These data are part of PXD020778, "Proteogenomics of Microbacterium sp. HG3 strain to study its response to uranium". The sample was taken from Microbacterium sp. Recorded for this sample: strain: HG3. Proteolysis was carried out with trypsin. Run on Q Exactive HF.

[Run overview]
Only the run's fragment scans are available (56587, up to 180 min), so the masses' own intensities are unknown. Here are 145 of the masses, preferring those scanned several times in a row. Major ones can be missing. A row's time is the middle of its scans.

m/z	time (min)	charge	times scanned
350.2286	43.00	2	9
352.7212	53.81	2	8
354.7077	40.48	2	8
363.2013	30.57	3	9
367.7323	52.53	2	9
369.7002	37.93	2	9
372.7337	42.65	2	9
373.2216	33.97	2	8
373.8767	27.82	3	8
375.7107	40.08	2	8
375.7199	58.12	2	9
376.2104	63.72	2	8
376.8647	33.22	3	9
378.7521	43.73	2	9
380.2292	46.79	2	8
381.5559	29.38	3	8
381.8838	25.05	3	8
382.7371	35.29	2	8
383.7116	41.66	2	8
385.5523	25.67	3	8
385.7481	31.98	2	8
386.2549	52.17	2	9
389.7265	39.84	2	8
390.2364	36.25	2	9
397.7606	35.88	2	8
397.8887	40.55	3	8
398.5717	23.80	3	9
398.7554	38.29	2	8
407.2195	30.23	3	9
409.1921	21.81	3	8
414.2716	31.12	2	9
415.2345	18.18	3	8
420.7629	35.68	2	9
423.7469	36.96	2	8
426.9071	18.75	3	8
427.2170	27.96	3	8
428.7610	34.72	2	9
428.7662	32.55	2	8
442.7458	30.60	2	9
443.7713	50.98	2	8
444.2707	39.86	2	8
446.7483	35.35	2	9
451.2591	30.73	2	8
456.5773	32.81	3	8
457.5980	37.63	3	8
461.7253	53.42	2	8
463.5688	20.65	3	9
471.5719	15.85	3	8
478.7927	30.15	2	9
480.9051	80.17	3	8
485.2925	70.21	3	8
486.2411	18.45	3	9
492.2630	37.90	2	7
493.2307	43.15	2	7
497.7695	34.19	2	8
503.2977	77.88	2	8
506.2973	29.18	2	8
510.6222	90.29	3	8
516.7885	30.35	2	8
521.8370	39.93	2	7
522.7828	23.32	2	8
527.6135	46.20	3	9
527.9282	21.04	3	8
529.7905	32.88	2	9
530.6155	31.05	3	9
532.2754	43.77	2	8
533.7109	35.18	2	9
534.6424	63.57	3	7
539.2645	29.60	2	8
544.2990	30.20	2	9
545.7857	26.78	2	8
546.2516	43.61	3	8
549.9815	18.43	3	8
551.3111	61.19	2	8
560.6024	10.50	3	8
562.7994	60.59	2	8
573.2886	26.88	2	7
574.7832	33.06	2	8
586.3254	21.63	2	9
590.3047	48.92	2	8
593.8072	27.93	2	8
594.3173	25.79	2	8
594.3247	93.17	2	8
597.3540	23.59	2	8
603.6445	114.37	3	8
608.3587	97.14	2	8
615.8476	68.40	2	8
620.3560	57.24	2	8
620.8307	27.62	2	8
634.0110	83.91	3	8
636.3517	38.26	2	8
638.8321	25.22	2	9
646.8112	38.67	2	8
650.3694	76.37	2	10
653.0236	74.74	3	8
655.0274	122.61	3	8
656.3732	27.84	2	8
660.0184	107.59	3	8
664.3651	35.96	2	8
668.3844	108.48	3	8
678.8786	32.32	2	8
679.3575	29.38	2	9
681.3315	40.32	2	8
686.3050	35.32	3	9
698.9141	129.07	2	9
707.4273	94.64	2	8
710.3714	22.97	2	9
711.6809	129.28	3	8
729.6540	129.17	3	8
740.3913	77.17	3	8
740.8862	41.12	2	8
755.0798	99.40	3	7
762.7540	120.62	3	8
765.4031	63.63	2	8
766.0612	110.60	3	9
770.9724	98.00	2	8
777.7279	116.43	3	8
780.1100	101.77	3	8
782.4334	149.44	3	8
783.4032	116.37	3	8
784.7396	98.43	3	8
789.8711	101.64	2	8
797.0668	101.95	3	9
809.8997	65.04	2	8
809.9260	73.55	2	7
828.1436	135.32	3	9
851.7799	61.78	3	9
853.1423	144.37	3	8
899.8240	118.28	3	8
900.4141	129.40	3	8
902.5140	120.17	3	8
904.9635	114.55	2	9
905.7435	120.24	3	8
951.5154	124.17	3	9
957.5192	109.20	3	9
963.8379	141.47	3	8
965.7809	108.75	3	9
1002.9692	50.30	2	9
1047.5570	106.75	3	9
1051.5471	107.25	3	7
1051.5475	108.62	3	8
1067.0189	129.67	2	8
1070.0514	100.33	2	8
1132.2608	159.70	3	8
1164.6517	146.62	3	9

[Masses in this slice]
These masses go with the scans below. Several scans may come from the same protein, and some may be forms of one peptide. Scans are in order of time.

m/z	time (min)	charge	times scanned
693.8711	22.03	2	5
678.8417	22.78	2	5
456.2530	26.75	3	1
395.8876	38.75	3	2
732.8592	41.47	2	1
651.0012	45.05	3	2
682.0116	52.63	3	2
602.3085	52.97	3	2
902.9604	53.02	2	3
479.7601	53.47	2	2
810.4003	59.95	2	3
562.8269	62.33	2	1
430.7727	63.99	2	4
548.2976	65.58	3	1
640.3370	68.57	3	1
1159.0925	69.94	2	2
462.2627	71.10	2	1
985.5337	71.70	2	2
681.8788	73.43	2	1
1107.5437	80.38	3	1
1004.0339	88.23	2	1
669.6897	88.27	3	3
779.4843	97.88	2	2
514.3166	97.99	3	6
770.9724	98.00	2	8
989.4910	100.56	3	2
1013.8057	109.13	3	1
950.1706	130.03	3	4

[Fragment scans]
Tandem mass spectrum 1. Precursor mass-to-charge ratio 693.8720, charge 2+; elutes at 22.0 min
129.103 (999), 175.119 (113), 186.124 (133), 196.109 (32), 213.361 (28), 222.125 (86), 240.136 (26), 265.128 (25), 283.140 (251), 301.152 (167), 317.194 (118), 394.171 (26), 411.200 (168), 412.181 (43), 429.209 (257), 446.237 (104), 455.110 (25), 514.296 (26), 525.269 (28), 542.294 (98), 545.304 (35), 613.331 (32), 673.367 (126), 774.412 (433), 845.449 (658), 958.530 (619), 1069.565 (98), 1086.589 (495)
First choice: DGKQLATQVEAAR 99%
What each peak is:
mz,ion
175.119,y1
186.124,int(GK)
283.140,b3-H2O
301.152,b3
317.194,y3
411.200,b4-H2O
412.181,b4-NH3
429.209,b4
446.237,y4
514.296,a5
525.269,b5-NH3
542.294,b5
545.304,y5
613.331,b6
673.367,y6
774.412,y7
845.449,y8
958.530,y9
1069.565,y10-NH3
1086.589,y10

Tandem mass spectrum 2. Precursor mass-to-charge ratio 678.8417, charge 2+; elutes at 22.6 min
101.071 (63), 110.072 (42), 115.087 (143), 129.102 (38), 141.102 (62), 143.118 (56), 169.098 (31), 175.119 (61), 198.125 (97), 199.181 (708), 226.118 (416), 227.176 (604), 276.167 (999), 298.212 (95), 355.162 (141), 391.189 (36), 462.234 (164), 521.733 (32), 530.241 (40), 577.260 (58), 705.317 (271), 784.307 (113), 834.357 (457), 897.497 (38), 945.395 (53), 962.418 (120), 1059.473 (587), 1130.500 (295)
First choice: LIAPQEGADADTR 99%
What each peak is:
mz,ion
101.071,Imm-Q
141.102,int(AP-CO)
169.098,int(AP)
175.119,y1
198.125,int(PQ-CO)
199.181,a2
226.118,int(PQ)
227.176,b2
276.167,y2
298.212,b3
355.162,int(PQE)
391.189,y3
462.234,y4
521.733,y10-NH3²⁺
530.241,y10²⁺
577.260,y5
705.317,y7
834.357,y8
945.395,y9-NH3
962.418,y9
1059.473,y10
1130.500,y11

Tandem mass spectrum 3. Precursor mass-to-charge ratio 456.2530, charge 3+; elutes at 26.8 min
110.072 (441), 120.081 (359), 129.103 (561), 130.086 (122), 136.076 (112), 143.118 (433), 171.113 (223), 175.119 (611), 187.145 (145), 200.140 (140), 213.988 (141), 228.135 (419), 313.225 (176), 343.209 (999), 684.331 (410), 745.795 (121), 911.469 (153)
First choice: LGGIPVDRTDPAR 90%
What each peak is:
mz,ion
143.118,a2
171.113,b2
175.119,y1
200.140,a3
228.135,b3
343.209,y3
684.331,int(PVDRTD)
911.469,y8-H2O

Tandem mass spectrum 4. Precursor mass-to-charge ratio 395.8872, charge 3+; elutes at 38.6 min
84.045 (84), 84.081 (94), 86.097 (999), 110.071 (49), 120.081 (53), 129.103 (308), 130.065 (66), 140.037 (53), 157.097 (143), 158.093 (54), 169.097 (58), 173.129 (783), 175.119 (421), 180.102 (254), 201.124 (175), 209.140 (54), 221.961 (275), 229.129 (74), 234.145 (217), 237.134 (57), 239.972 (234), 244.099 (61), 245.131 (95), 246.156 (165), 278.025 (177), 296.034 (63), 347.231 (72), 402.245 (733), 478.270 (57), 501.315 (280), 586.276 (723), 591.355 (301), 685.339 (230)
First choice: ARGWDVVGVAR 99%
Source protein: SDR family oxidoreductase (NMQ05_11115, A0ACD4B2B6, Microbacterium maritypicum)
What each peak is:
mz,ion
158.093,y1-NH3
175.119,y1
229.129,y2-NH3
246.156,y2
402.245,y4
501.315,y5
586.276,b5
685.339,b6

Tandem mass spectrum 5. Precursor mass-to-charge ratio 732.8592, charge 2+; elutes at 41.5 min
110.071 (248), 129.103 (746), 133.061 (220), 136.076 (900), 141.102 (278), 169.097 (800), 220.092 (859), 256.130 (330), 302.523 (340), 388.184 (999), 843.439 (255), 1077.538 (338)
First choice: AGFKPDVQYAPASN 90%
Source protein: Sugar ABC transporter substrate-binding protein (xylF, A0A4Y4BA09, Microbacterium maritypicum)
What each peak is:
mz,ion
133.061,y1
136.076,Imm-Y
141.102,int(AP-CO)
169.097,int(AP)
220.092,y2
256.130,int(PAS)
388.184,y4
843.439,b8
1077.538,b10

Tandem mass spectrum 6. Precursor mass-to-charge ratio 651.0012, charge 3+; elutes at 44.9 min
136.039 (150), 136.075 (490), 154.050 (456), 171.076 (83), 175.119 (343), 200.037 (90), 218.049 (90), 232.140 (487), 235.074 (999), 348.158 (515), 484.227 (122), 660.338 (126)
First choice: SM(ox)IIPAM(ox)LGHTIAVHDGR 90%
Source protein: 30S ribosomal protein S19 (rpsS, A0ACD4B4A0, Microbacterium maritypicum)
What each peak is:
mz,ion
171.076,b2-CH4SO
175.119,y1
232.140,y2
235.074,b2
348.158,b3
484.227,y4

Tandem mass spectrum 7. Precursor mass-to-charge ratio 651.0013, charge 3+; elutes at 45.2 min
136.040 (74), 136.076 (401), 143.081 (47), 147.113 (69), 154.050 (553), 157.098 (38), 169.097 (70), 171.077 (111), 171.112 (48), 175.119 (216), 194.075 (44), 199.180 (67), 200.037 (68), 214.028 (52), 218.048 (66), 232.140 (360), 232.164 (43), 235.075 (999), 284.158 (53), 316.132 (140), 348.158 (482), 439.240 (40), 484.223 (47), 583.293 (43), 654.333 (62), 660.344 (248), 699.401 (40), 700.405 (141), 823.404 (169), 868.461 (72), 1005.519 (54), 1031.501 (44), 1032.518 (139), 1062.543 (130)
Same precursor as scan 6 and at about the same time. Recurring here: that scan's b2, b3, y1, y2 and y4.
First choice: SM(ox)IIPAM(ox)LGHTIAVHDGR 99%
Source protein: 30S ribosomal protein S19 (rpsS, A0ACD4B4A0, Microbacterium maritypicum)
What each peak is:
mz,ion
169.097,int(PA)
171.077,b2-CH4SO
171.112,int(LG)
175.119,y1
232.140,y2
235.075,b2
284.158,b3-CH4SO
316.132,int(PAM(ox))
348.158,b3
484.223,y4
583.293,y5
654.333,y6
868.461,y8
1005.519,y9
1062.543,y10

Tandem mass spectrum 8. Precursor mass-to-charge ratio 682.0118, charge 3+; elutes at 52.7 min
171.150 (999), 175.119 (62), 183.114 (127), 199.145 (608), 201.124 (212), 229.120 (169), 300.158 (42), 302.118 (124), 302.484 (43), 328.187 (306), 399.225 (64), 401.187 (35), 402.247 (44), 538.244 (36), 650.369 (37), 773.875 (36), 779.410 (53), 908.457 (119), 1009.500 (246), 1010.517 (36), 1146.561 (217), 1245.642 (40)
First choice: VVEVAPGM(ox)VHTEEFTLNR 98%
Source protein: SDR family oxidoreductase (NMQ05_11115, A0ACD4B2B6, Microbacterium maritypicum)
What each peak is:
mz,ion
171.150,a2
175.119,y1
199.145,b2
201.124,int(VE-CO)
229.120,int(VE)
300.158,int(EVA)
302.118,int(PGM(ox))
328.187,b3
399.225,int(VEVA)
401.187,int(PGM(ox)V)
402.247,y3
538.244,int(PGM(ox)VH)
650.369,y5
773.875,y13²⁺
779.410,y6
908.457,y7
1009.500,y8
1146.561,y9
1245.642,y10

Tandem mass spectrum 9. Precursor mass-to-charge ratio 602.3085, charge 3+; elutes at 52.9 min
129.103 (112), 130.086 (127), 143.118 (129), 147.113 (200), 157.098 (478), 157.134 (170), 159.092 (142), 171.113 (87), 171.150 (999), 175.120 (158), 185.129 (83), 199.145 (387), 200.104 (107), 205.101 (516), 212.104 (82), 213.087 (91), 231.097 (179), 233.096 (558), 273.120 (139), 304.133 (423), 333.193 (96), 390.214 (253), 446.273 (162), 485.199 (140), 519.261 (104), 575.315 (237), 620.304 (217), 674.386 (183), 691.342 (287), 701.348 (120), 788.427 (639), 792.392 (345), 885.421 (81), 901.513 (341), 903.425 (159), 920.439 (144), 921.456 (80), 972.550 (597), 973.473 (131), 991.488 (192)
First choice: VVSGQTEIAQTATEGWK 99%
Source protein: a variant or close relative of Sugar ABC transporter substrate-binding protein (xylF, A0A4Y4BA09, Microbacterium maritypicum)
What each peak is:
mz,ion
129.103,y1-H2O
130.086,y1-NH3
147.113,y1
157.134,int(IA-CO)
159.092,Imm-W
171.150,a2
185.129,int(IA)
199.145,b2
200.104,int(AQ)
213.087,int(TE-H2O)
231.097,int(TE)
273.120,int(SGQ)
333.193,y2
390.214,y3
519.261,y4
620.304,y5
691.342,y6
701.348,b7
792.392,y7
903.425,y8-NH3
973.473,y9-H2O
991.488,y9
Likely interfering peptide: TMAINVEGTLR (2+), giving y1 175.120, b2 233.096, b3 304.133, y4 446.273, y5 575.315, y6 674.386, y7 788.427, y8 901.513, y9 972.550

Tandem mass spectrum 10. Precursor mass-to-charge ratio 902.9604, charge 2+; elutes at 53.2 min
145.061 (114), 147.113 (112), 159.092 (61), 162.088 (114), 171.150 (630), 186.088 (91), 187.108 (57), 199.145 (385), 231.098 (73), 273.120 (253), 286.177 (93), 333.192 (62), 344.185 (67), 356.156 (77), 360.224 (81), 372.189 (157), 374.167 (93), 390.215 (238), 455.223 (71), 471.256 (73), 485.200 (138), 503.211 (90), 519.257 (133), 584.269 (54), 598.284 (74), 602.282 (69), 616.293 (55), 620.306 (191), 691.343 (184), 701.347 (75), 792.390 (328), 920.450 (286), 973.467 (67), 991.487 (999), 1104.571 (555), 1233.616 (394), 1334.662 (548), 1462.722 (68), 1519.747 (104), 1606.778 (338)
The same neutral mass as scan 9, at another charge and at about the same time. The peaks in common include that scan's y1, y2, y3, y4, y5, y6, y7 and y9.
First choice: VVSGQTEIAQTATEGWK 99%
Source protein: a variant or close relative of Sugar ABC transporter substrate-binding protein (xylF, A0A4Y4BA09, Microbacterium maritypicum)
What each peak is:
mz,ion
145.061,int(SG)
147.113,y1
159.092,Imm-W
171.150,a2
186.088,int(GQ)
187.108,int(VS)
199.145,b2
231.098,int(TE)
273.120,int(SGQ)
286.177,b3
333.192,y2
344.185,int(TEI)
372.189,int(VSGQ)
374.167,int(SGQT)
390.215,y3
471.256,b5
519.257,y4
620.306,y5
691.343,y6
701.347,b7
792.390,y7
920.450,y8
991.487,y9
1104.571,y10
1233.616,y11
1334.662,y12
1462.722,y13
1519.747,y14
1606.778,y15

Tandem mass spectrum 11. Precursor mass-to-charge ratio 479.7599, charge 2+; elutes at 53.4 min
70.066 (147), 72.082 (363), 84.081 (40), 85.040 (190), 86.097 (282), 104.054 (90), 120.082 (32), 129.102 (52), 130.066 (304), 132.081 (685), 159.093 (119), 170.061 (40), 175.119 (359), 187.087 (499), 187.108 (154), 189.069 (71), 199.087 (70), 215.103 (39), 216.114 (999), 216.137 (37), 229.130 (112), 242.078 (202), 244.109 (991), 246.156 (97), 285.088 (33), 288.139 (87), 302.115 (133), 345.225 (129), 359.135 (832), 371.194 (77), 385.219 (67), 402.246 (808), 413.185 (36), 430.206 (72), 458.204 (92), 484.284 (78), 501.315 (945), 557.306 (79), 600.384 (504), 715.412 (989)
Relative to scan 4, the neutral mass is about 227.13 Da lighter. Shared peaks include that scan's y1, y2, y4 and y5. Shifted by that mass: that scan's b5 to 359.135 (b3 here), b6 to 458.204 (b4 here).
First choice: GWDVVGVAR 99%
Source protein: SDR family oxidoreductase (NMQ05_11115, A0ACD4B2B6, Microbacterium maritypicum)
What each peak is:
mz,ion
72.082,Imm-V
159.093,Imm-W
175.119,y1
187.108,int(DV-CO)
215.103,int(DV)
216.114,a2
229.130,y2-NH3
244.109,b2
246.156,y2
302.115,int(WD)
345.225,y3
359.135,b3
371.194,int(DVVG)
385.219,y4-NH3
402.246,y4
458.204,b4
484.284,y5-NH3
501.315,y5
600.384,y6
715.412,y7

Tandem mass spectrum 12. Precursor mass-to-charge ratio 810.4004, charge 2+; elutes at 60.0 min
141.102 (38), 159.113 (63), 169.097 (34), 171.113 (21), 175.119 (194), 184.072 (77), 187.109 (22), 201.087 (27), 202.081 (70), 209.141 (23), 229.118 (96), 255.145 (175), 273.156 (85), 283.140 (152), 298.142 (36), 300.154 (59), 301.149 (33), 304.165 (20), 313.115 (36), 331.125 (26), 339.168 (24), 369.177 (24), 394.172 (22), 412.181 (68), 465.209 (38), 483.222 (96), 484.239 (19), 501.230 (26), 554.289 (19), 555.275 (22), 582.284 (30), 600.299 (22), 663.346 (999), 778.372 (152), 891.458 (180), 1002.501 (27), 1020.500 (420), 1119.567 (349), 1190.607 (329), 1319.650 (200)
First choice: GGSVEAVELDPVYER 99%
What each peak is:
mz,ion
159.113,int(SV-CO)
169.097,int(SV-H2O)
171.113,int(AV)
175.119,y1
184.072,b3-H2O
187.109,int(SV)
201.087,int(EA)
202.081,b3
229.118,int(VE)
273.156,a4
283.140,b4-H2O
300.154,int(VEA)
301.149,b4
304.165,y2
412.181,b5-H2O
483.222,b6-H2O
501.230,b6
582.284,b7-H2O
600.299,b7
663.346,y5
778.372,y6
891.458,y7
1020.500,y8
1119.567,y9
1190.607,y10
1319.650,y11

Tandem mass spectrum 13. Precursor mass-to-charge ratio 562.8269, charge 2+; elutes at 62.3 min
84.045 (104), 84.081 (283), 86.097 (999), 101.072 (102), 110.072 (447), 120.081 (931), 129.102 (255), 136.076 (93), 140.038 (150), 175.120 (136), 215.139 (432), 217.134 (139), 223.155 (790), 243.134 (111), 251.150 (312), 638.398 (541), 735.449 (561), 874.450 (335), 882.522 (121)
First choice: EIFPPAVPVR 90%
What each peak is:
mz,ion
84.045,Imm-E-H2O
86.097,Imm-L/I
120.081,Imm-F
175.120,y1
215.139,a2
243.134,b2
638.398,y6
735.449,y7
882.522,y8

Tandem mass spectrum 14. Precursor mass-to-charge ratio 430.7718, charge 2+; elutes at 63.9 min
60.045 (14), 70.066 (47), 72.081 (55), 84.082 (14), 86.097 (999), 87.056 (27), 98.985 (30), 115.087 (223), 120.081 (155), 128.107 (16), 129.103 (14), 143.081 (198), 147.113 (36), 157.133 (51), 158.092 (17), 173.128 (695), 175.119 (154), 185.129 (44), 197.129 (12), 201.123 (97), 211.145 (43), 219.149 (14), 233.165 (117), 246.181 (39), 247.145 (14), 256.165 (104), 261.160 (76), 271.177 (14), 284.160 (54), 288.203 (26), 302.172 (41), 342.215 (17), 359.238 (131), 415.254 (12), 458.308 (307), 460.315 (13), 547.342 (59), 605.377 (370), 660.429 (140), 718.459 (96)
First choice: AALFVALR 99%
Source protein: Uncharacterized protein (PWF71_04930, A0AAJ5VD53, Microbacterium maritypicum)
What each peak is:
mz,ion
72.081,Imm-V
86.097,Imm-L/I
115.087,a2
120.081,Imm-F
143.081,b2
157.133,int(AL-CO)
158.092,y1-NH3
175.119,y1
185.129,int(AL)
219.149,int(FV-CO)
233.165,int(LF-CO)
247.145,int(FV)
256.165,b3
261.160,int(LF)
271.177,y2-NH3
288.203,y2
342.215,y3-NH3
359.238,y3
458.308,y4
605.377,y5
718.459,y6

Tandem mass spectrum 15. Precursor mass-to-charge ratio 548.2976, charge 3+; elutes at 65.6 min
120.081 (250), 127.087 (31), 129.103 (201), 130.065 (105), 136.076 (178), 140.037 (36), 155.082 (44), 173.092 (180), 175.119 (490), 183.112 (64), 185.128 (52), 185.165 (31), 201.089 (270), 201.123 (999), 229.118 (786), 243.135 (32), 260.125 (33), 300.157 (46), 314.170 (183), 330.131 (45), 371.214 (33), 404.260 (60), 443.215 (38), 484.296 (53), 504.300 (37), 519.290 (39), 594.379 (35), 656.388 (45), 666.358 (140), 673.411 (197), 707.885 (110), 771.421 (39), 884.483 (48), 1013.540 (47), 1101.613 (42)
First choice: VEAELAELDTALGRR 90%
What each peak is:
mz,ion
155.082,int(TA-H2O)
173.092,int(TA)
175.119,y1
185.128,int(LA)
201.123,a2
229.118,b2
243.135,int(EL)
300.157,b3
314.170,int(AEL)
330.131,int(EAE)
371.214,y3-NH3
443.215,int(EAEL)
484.296,y4-NH3
656.388,y6-NH3
673.411,y6
707.885,y13²⁺
771.421,y7-NH3
1013.540,y9-NH3
1101.613,y10

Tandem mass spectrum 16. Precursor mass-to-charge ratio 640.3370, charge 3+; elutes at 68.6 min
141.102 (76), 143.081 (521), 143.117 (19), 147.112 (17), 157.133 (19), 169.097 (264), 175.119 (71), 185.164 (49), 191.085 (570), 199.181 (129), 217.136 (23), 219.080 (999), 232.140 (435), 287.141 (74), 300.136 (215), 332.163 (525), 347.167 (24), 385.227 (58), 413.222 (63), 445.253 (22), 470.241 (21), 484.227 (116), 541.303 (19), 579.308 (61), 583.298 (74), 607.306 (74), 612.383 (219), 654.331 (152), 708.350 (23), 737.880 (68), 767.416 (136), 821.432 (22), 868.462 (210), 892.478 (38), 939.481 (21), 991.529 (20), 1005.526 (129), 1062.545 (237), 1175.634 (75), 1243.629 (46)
Against scan 6, this peptide measures about 31.99 Da lighter. The peaks in common include scan 6's y1, y2 and y4.
First choice: SMIIPAMLGHTIAVHDGR 99%
Source protein: 30S ribosomal protein S19 (rpsS, A0ACD4B4A0, Microbacterium maritypicum)
What each peak is:
mz,ion
141.102,int(PA-CO)
169.097,int(PA)
175.119,y1
191.085,a2
219.080,b2
232.140,y2
300.136,int(PAM)
332.163,b3
347.167,y3
413.222,int(IPAM)
445.253,b4
470.241,int(PAMLG)
484.227,y4
579.308,y11-H2O²⁺
583.298,y5
607.306,int(PAMLGH)
654.331,y6
737.880,y14²⁺
767.416,y7
868.462,y8
1005.526,y9
1062.545,y10
1175.634,y11

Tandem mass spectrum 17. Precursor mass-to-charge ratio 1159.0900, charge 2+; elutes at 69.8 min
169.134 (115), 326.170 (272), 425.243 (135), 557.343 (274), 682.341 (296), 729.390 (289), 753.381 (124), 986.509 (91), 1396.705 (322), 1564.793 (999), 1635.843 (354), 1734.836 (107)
First choice: AADPVEVAPAPVVDAAN(deam)GDAPLTR 90%
What each peak is:
mz,ion
326.170,int(PVE)
425.243,int(PVEV)
557.343,y5
682.341,b7
729.390,y7
753.381,b8
1396.705,y14
1564.793,y16
1635.843,y17

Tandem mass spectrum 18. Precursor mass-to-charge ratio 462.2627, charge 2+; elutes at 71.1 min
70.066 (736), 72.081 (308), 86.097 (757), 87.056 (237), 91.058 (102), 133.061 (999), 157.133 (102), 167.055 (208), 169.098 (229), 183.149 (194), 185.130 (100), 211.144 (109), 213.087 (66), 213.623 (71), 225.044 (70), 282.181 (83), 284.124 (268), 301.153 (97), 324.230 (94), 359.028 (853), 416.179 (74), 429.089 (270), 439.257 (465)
First choice: LAPLLDPAN 99%
What each peak is:
mz,ion
70.066,Imm-P
86.097,Imm-L/I
87.056,Imm-N
133.061,y1
157.133,a2
169.098,int(AP)
183.149,int(PL-CO)
185.130,b2
211.144,int(PL)
213.087,int(DP)
282.181,b3
284.124,y3-NH3
301.153,y3
324.230,int(PLL)
416.179,y4
439.257,int(PLLD)

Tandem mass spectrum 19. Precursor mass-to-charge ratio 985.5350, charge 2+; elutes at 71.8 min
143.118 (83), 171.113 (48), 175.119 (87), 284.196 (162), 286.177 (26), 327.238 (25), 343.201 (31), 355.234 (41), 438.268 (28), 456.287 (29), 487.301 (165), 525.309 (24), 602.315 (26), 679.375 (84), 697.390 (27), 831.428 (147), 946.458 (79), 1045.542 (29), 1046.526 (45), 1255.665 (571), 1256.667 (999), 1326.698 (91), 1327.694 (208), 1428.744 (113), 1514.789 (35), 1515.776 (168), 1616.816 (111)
First choice: GILATSTAPIVDGATDAQIR 99%
Source protein: N-acetyl-gamma-glutamyl-phosphate reductase (argC, A0ACD4BA41, Microbacterium maritypicum)
What each peak is:
mz,ion
143.118,a2
171.113,b2
175.119,y1
284.196,b3
286.177,int(LAT)
327.238,a4
355.234,b4
438.268,b5-H2O
456.287,b5
487.301,y4
525.309,b6-H2O
602.315,y5
697.390,b8-H2O
831.428,y8
946.458,y9
1045.542,y10
1255.665,y12
1326.698,y13
1514.789,y15

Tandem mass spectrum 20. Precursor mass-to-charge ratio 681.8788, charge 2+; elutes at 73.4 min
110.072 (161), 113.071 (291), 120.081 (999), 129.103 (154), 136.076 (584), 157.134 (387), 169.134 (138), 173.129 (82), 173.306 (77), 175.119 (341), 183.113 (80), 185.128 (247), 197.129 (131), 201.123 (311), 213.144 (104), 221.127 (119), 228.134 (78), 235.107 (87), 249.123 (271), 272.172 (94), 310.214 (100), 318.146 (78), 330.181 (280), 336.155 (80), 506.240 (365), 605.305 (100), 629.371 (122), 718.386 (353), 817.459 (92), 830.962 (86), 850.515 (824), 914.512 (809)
First choice: ISFTPVLVPM(ox)SR 98%
Source protein: N-acetyl-gamma-glutamyl-phosphate reductase (argC, A0ACD4BA41, Microbacterium maritypicum)
What each peak is:
mz,ion
120.081,Imm-F
169.134,int(PV-CO)
173.129,a2
175.119,y1
183.113,b2-H2O
197.129,int(PV)
201.123,b2
221.127,int(FT-CO)
235.107,int(SF)
249.123,int(FT)
310.214,int(PVL)
318.146,int(SFT-H2O)
330.181,b3-H2O
336.155,int(SFT)
506.240,y4
605.305,y5
718.386,y6
817.459,y7
850.515,y8-CH4SO
914.512,y8

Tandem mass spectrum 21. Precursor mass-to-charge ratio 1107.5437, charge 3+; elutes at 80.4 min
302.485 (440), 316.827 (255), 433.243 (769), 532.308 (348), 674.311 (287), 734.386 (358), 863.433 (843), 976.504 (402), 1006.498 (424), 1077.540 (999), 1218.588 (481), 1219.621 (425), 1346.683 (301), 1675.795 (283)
First choice: AGFKPDVQYAPASNTVAEQQNQIQ(deam)AMVTGGAK 90%
Source protein: Sugar ABC transporter substrate-binding protein (xylF, A0A4Y4BA09, Microbacterium maritypicum)
What each peak is:
mz,ion
433.243,y5
532.308,y6
674.311,int(PDVQYA)
734.386,y8
863.433,y9
976.504,y10
1006.498,b9
1077.540,b10
1346.683,y13

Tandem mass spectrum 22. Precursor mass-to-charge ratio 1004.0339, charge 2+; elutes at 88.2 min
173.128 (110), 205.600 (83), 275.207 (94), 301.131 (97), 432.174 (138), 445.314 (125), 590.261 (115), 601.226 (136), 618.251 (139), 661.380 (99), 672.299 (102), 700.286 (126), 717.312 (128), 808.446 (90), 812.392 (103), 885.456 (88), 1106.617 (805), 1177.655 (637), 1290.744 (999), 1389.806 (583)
First choice: TSENWVLAGQLFTDGLKK 99%
Source protein: Sugar ABC transporter substrate-binding protein (xylF, A0A4Y4BA09, Microbacterium maritypicum)
What each peak is:
mz,ion
275.207,y2
301.131,int(NW)
432.174,b4
445.314,y4
601.226,b5-NH3
618.251,b5
661.380,y6
700.286,b6-NH3
717.312,b6
808.446,y7
812.392,b7-H2O
1106.617,y10
1177.655,y11
1290.744,y12
1389.806,y13

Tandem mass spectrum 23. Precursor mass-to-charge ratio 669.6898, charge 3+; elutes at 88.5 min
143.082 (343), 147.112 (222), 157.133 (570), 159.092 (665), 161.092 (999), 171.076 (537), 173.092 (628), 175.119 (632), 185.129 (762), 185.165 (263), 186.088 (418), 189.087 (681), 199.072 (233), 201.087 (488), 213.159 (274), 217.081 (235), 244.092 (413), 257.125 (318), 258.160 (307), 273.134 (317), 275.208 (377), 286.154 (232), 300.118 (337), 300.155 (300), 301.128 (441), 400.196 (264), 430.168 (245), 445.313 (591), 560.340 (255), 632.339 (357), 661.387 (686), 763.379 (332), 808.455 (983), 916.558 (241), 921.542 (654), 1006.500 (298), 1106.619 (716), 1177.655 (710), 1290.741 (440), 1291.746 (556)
The same neutral mass as scan 22, at another charge and at about the same time. Recurring here: that scan's y2, y4, y6, y7, y10, y11 and y12.
First choice: TSENWVLAGQLFTDGLKK 99%
Source protein: Sugar ABC transporter substrate-binding protein (xylF, A0A4Y4BA09, Microbacterium maritypicum)
What each peak is:
mz,ion
147.112,y1
157.133,int(LA-CO)
159.092,Imm-W
161.092,a2
171.076,b2-H2O
185.129,int(LA)
185.165,int(VL-CO)
186.088,int(GQ)
189.087,b2
199.072,int(SE-H2O)
213.159,int(VL)
217.081,int(SE)
244.092,int(EN)
257.125,int(AGQ)
258.160,int(WV-CO)
273.134,int(NW-CO)
275.208,y2
286.154,int(WV)
300.118,b3-H2O
301.128,int(NW)
400.196,int(NWV)
430.168,int(ENW)
445.313,y4
560.340,y5
661.387,y6
808.455,y7
921.542,y8
1106.619,y10
1177.655,y11
1290.741,y12
1291.746,y12 isotope

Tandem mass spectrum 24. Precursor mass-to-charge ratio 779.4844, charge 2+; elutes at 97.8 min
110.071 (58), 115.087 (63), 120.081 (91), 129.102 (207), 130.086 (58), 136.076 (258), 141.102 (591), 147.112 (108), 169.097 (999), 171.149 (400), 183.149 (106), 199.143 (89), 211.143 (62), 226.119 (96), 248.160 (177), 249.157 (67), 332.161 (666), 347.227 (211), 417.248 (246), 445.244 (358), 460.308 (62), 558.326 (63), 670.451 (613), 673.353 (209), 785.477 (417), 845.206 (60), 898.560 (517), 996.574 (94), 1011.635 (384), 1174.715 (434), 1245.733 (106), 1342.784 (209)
First choice: IVPAYLLDPIIVTK isolated at M+3 99%
Source protein: a variant or close relative of Sugar ABC transporter substrate-binding protein (xylF, A0A4Y4BA09, Microbacterium maritypicum)
What each peak is:
mz,ion
129.102,y1-H2O
130.086,y1-NH3
136.076,Imm-Y
141.102,int(PA-CO)
147.112,y1
169.097,int(PA)
183.149,int(PI-CO)
211.143,int(PI)
248.160,y2
332.161,int(PAY)
347.227,y3
445.244,int(PAYL)
460.308,y4
558.326,int(PAYLL)
670.451,y6
673.353,int(PAYLLD)
785.477,y7
898.560,y8
1011.635,y9
1174.715,y10
1245.733,y11
1342.784,y12

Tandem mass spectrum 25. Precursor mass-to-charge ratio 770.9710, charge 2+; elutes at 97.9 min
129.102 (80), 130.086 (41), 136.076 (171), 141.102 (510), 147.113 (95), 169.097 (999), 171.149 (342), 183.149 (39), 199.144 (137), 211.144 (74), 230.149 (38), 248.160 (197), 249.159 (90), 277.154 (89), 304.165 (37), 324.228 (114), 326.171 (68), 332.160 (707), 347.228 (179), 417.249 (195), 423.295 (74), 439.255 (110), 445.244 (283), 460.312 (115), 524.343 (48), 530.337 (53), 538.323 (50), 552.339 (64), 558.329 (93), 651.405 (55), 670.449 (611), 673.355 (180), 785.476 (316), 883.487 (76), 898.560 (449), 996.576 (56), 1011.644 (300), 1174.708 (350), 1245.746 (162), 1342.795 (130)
First choice: VVPAYLLDPIIVTK 99%
Source protein: Sugar ABC transporter substrate-binding protein (xylF, A0A4Y4BA09, Microbacterium maritypicum)
What each peak is:
mz,ion
129.102,y1-H2O
130.086,y1-NH3
136.076,Imm-Y
141.102,int(PA-CO)
147.113,y1
169.097,int(PA)
171.149,a2
183.149,int(PI-CO)
199.144,b2
211.144,int(PI)
230.149,y2-H2O
248.160,y2
249.159,int(YL-CO)
277.154,int(YL)
324.228,int(PII)
326.171,int(LDP)
332.160,int(PAY)
347.228,y3
423.295,int(PIIV)
439.255,int(LLDP)
445.244,int(PAYL)
460.312,y4
524.343,int(PIIVT)
558.329,int(PAYLL)
670.449,y6
673.355,int(PAYLLD)
785.476,y7
898.560,y8
1011.644,y9
1174.708,y10
1245.746,y11
1342.795,y12

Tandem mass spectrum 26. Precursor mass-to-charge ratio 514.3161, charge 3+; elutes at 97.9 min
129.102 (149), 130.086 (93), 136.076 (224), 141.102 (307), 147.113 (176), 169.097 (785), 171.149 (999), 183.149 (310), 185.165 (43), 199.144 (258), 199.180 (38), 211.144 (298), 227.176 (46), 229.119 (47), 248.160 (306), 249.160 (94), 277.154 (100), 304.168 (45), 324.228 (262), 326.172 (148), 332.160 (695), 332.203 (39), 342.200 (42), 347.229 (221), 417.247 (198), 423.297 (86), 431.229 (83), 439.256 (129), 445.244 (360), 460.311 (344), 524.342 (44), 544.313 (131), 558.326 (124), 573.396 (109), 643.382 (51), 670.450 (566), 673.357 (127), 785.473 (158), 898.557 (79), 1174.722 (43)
The same neutral mass as scan 25, at another charge and at about the same time. Shared peaks include that scan's y1, y2, y3, y4, y6, y7, y8 and y10.
First choice: VVPAYLLDPIIVTK 99%
Source protein: Sugar ABC transporter substrate-binding protein (xylF, A0A4Y4BA09, Microbacterium maritypicum)
What each peak is:
mz,ion
129.102,y1-H2O
130.086,y1-NH3
136.076,Imm-Y
141.102,int(PA-CO)
147.113,y1
169.097,int(PA)
171.149,a2
183.149,int(PI-CO)
199.144,b2
199.180,int(LL-CO)
211.144,int(PI)
227.176,int(LL)
229.119,int(LD)
248.160,y2
249.160,int(YL-CO)
277.154,int(YL)
324.228,int(PII)
326.172,int(LDP)
332.160,int(PAY)
342.200,int(LLD)
347.229,y3
423.297,int(PIIV)
431.229,int(VPAY)
439.256,int(LLDP)
445.244,int(PAYL)
460.311,y4
524.342,int(PIIVT)
558.326,int(PAYLL)
573.396,y5
643.382,b6
670.450,y6
673.357,int(PAYLLD)
785.473,y7
898.557,y8
1174.722,y10

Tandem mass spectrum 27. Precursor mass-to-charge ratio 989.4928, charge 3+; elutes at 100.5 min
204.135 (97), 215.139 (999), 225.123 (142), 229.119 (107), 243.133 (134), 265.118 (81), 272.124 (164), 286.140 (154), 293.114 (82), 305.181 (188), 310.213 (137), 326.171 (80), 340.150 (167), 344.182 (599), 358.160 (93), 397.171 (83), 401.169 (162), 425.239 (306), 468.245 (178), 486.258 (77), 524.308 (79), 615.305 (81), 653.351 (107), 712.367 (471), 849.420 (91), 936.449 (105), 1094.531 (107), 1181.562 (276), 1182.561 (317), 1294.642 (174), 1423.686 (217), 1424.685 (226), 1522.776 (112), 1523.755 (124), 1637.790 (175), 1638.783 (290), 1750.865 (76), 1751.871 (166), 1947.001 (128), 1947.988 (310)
First choice: TIELDGVEYPVIDVEISSASHPFYTGK 99%
Source protein: Large ribosomal subunit protein bL31B (rpmE2, A0A147F5Q9, Microbacterium testaceum)
What each peak is:
mz,ion
204.135,y2
215.139,b2
225.123,int(IE-H2O)
229.119,int(LD)
243.133,int(IE)
265.118,int(YT)
272.124,int(DGV)
286.140,int(LDG)
293.114,int(EY)
305.181,y3
310.213,int(PVI)
326.171,b3-H2O
340.150,int(ELD-H2O)
344.182,b3
358.160,int(ELD)
401.169,int(DGVE)
425.239,int(PVID)
468.245,y4
524.308,int(PVIDV)
653.351,int(PVIDVE)
712.367,y6
849.420,y7
936.449,y8
1094.531,y10
1181.562,y11
1182.561,y11 isotope
1294.642,y12
1423.686,y13
1424.685,y26-NH3²⁺
1637.790,y15
1638.783,y15 isotope
1750.865,y16
1947.001,y18

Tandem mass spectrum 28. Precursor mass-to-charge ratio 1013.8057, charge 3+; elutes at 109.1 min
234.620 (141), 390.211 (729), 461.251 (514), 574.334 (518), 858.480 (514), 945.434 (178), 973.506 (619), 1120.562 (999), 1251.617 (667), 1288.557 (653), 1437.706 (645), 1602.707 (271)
First choice: GTDRIEDASVEDWQWMFDANVLASQR 90%
Source protein: SDR family oxidoreductase (NMQ05_11115, A0ACD4B2B6, Microbacterium maritypicum)
What each peak is:
mz,ion
390.211,y3
461.251,y4
574.334,y5
858.480,y8
945.434,b9
973.506,y9
1120.562,y10
1251.617,y11
1288.557,b12
1437.706,y12
1602.707,b14

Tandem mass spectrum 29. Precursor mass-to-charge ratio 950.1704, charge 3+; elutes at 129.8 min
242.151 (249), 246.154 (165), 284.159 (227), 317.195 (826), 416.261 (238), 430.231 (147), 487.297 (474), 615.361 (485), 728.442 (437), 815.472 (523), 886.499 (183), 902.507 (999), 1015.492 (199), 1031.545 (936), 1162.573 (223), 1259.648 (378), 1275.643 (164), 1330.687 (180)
First choice: TSLQLFTIKDELEADLESSLQAVAAR 90%
What each peak is:
mz,ion
242.151,int(LQ)
246.154,y2
284.159,b3-H2O
317.195,y3
416.261,y4
430.231,b4
487.297,y5
615.361,y6
728.442,y7
815.472,y8
886.499,b8-H2O
902.507,y9
1031.545,y10
1259.648,y12
1330.687,y13

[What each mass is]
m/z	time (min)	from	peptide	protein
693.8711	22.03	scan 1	DGKQLATQVEAAR	-
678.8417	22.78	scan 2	LIAPQEGADADTR	-
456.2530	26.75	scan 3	LGGIPVDRTDPAR	-
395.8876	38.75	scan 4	ARGWDVVGVAR	SDR family oxidoreductase (A0ACD4B2B6)
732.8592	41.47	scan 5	AGFKPDVQYAPASN	xylF
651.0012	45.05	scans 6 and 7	SM(ox)IIPAM(ox)LGHTIAVHDGR	rpsS
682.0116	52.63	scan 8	VVEVAPGM(ox)VHTEEFTLNR	SDR family oxidoreductase (A0ACD4B2B6)
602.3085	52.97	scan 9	VVSGQTEIAQTATEGWK	a variant or close relative of xylF
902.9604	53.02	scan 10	VVSGQTEIAQTATEGWK	a variant or close relative of xylF
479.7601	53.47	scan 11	GWDVVGVAR	SDR family oxidoreductase (A0ACD4B2B6)
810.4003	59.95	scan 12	GGSVEAVELDPVYER	-
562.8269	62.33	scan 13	EIFPPAVPVR	-
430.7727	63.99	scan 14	AALFVALR	Uncharacterized protein (A0AAJ5VD53)
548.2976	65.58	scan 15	VEAELAELDTALGRR	-
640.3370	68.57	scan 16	SMIIPAMLGHTIAVHDGR	rpsS
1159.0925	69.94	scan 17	AADPVEVAPAPVVDAAN(deam)GDAPLTR	-
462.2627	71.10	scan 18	LAPLLDPAN	-
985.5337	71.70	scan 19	GILATSTAPIVDGATDAQIR	argC
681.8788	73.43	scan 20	ISFTPVLVPM(ox)SR	argC
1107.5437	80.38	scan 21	AGFKPDVQYAPASNTVAEQQNQIQ(deam)AMVTGGAK	xylF
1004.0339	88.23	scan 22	TSENWVLAGQLFTDGLKK	xylF
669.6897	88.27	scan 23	TSENWVLAGQLFTDGLKK	xylF
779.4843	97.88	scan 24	IVPAYLLDPIIVTK isolated at M+3	a variant or close relative of xylF
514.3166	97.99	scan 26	VVPAYLLDPIIVTK	xylF
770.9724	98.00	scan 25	VVPAYLLDPIIVTK	xylF
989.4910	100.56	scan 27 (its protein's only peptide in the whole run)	TIELDGVEYPVIDVEISSASHPFYTGK	rpmE2 (rests on one peptide)
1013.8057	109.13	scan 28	GTDRIEDASVEDWQWMFDANVLASQR	SDR family oxidoreductase (A0ACD4B2B6)
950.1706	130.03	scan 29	TSLQLFTIKDELEADLESSLQAVAAR	-

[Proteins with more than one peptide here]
- Scans 4, 8, 11 and 28: 4 peptides of SDR family oxidoreductase (NMQ05_11115, A0ACD4B2B6, Microbacterium maritypicum). These scans cover residues 25-35, 87-112 and 176-193 of its 260 residues.
- Scans 5, 9, 10, 21, 22, 23, 24, 25 and 26: 6 peptides of Sugar ABC transporter substrate-binding protein (xylF, A0A4Y4BA09, Microbacterium maritypicum) or of its close relatives.
- Scans 19 and 20: 2 peptides of N-acetyl-gamma-glutamyl-phosphate reductase (argC, A0ACD4BA41, Microbacterium maritypicum). These scans cover residues 233-264 of its 350 residues.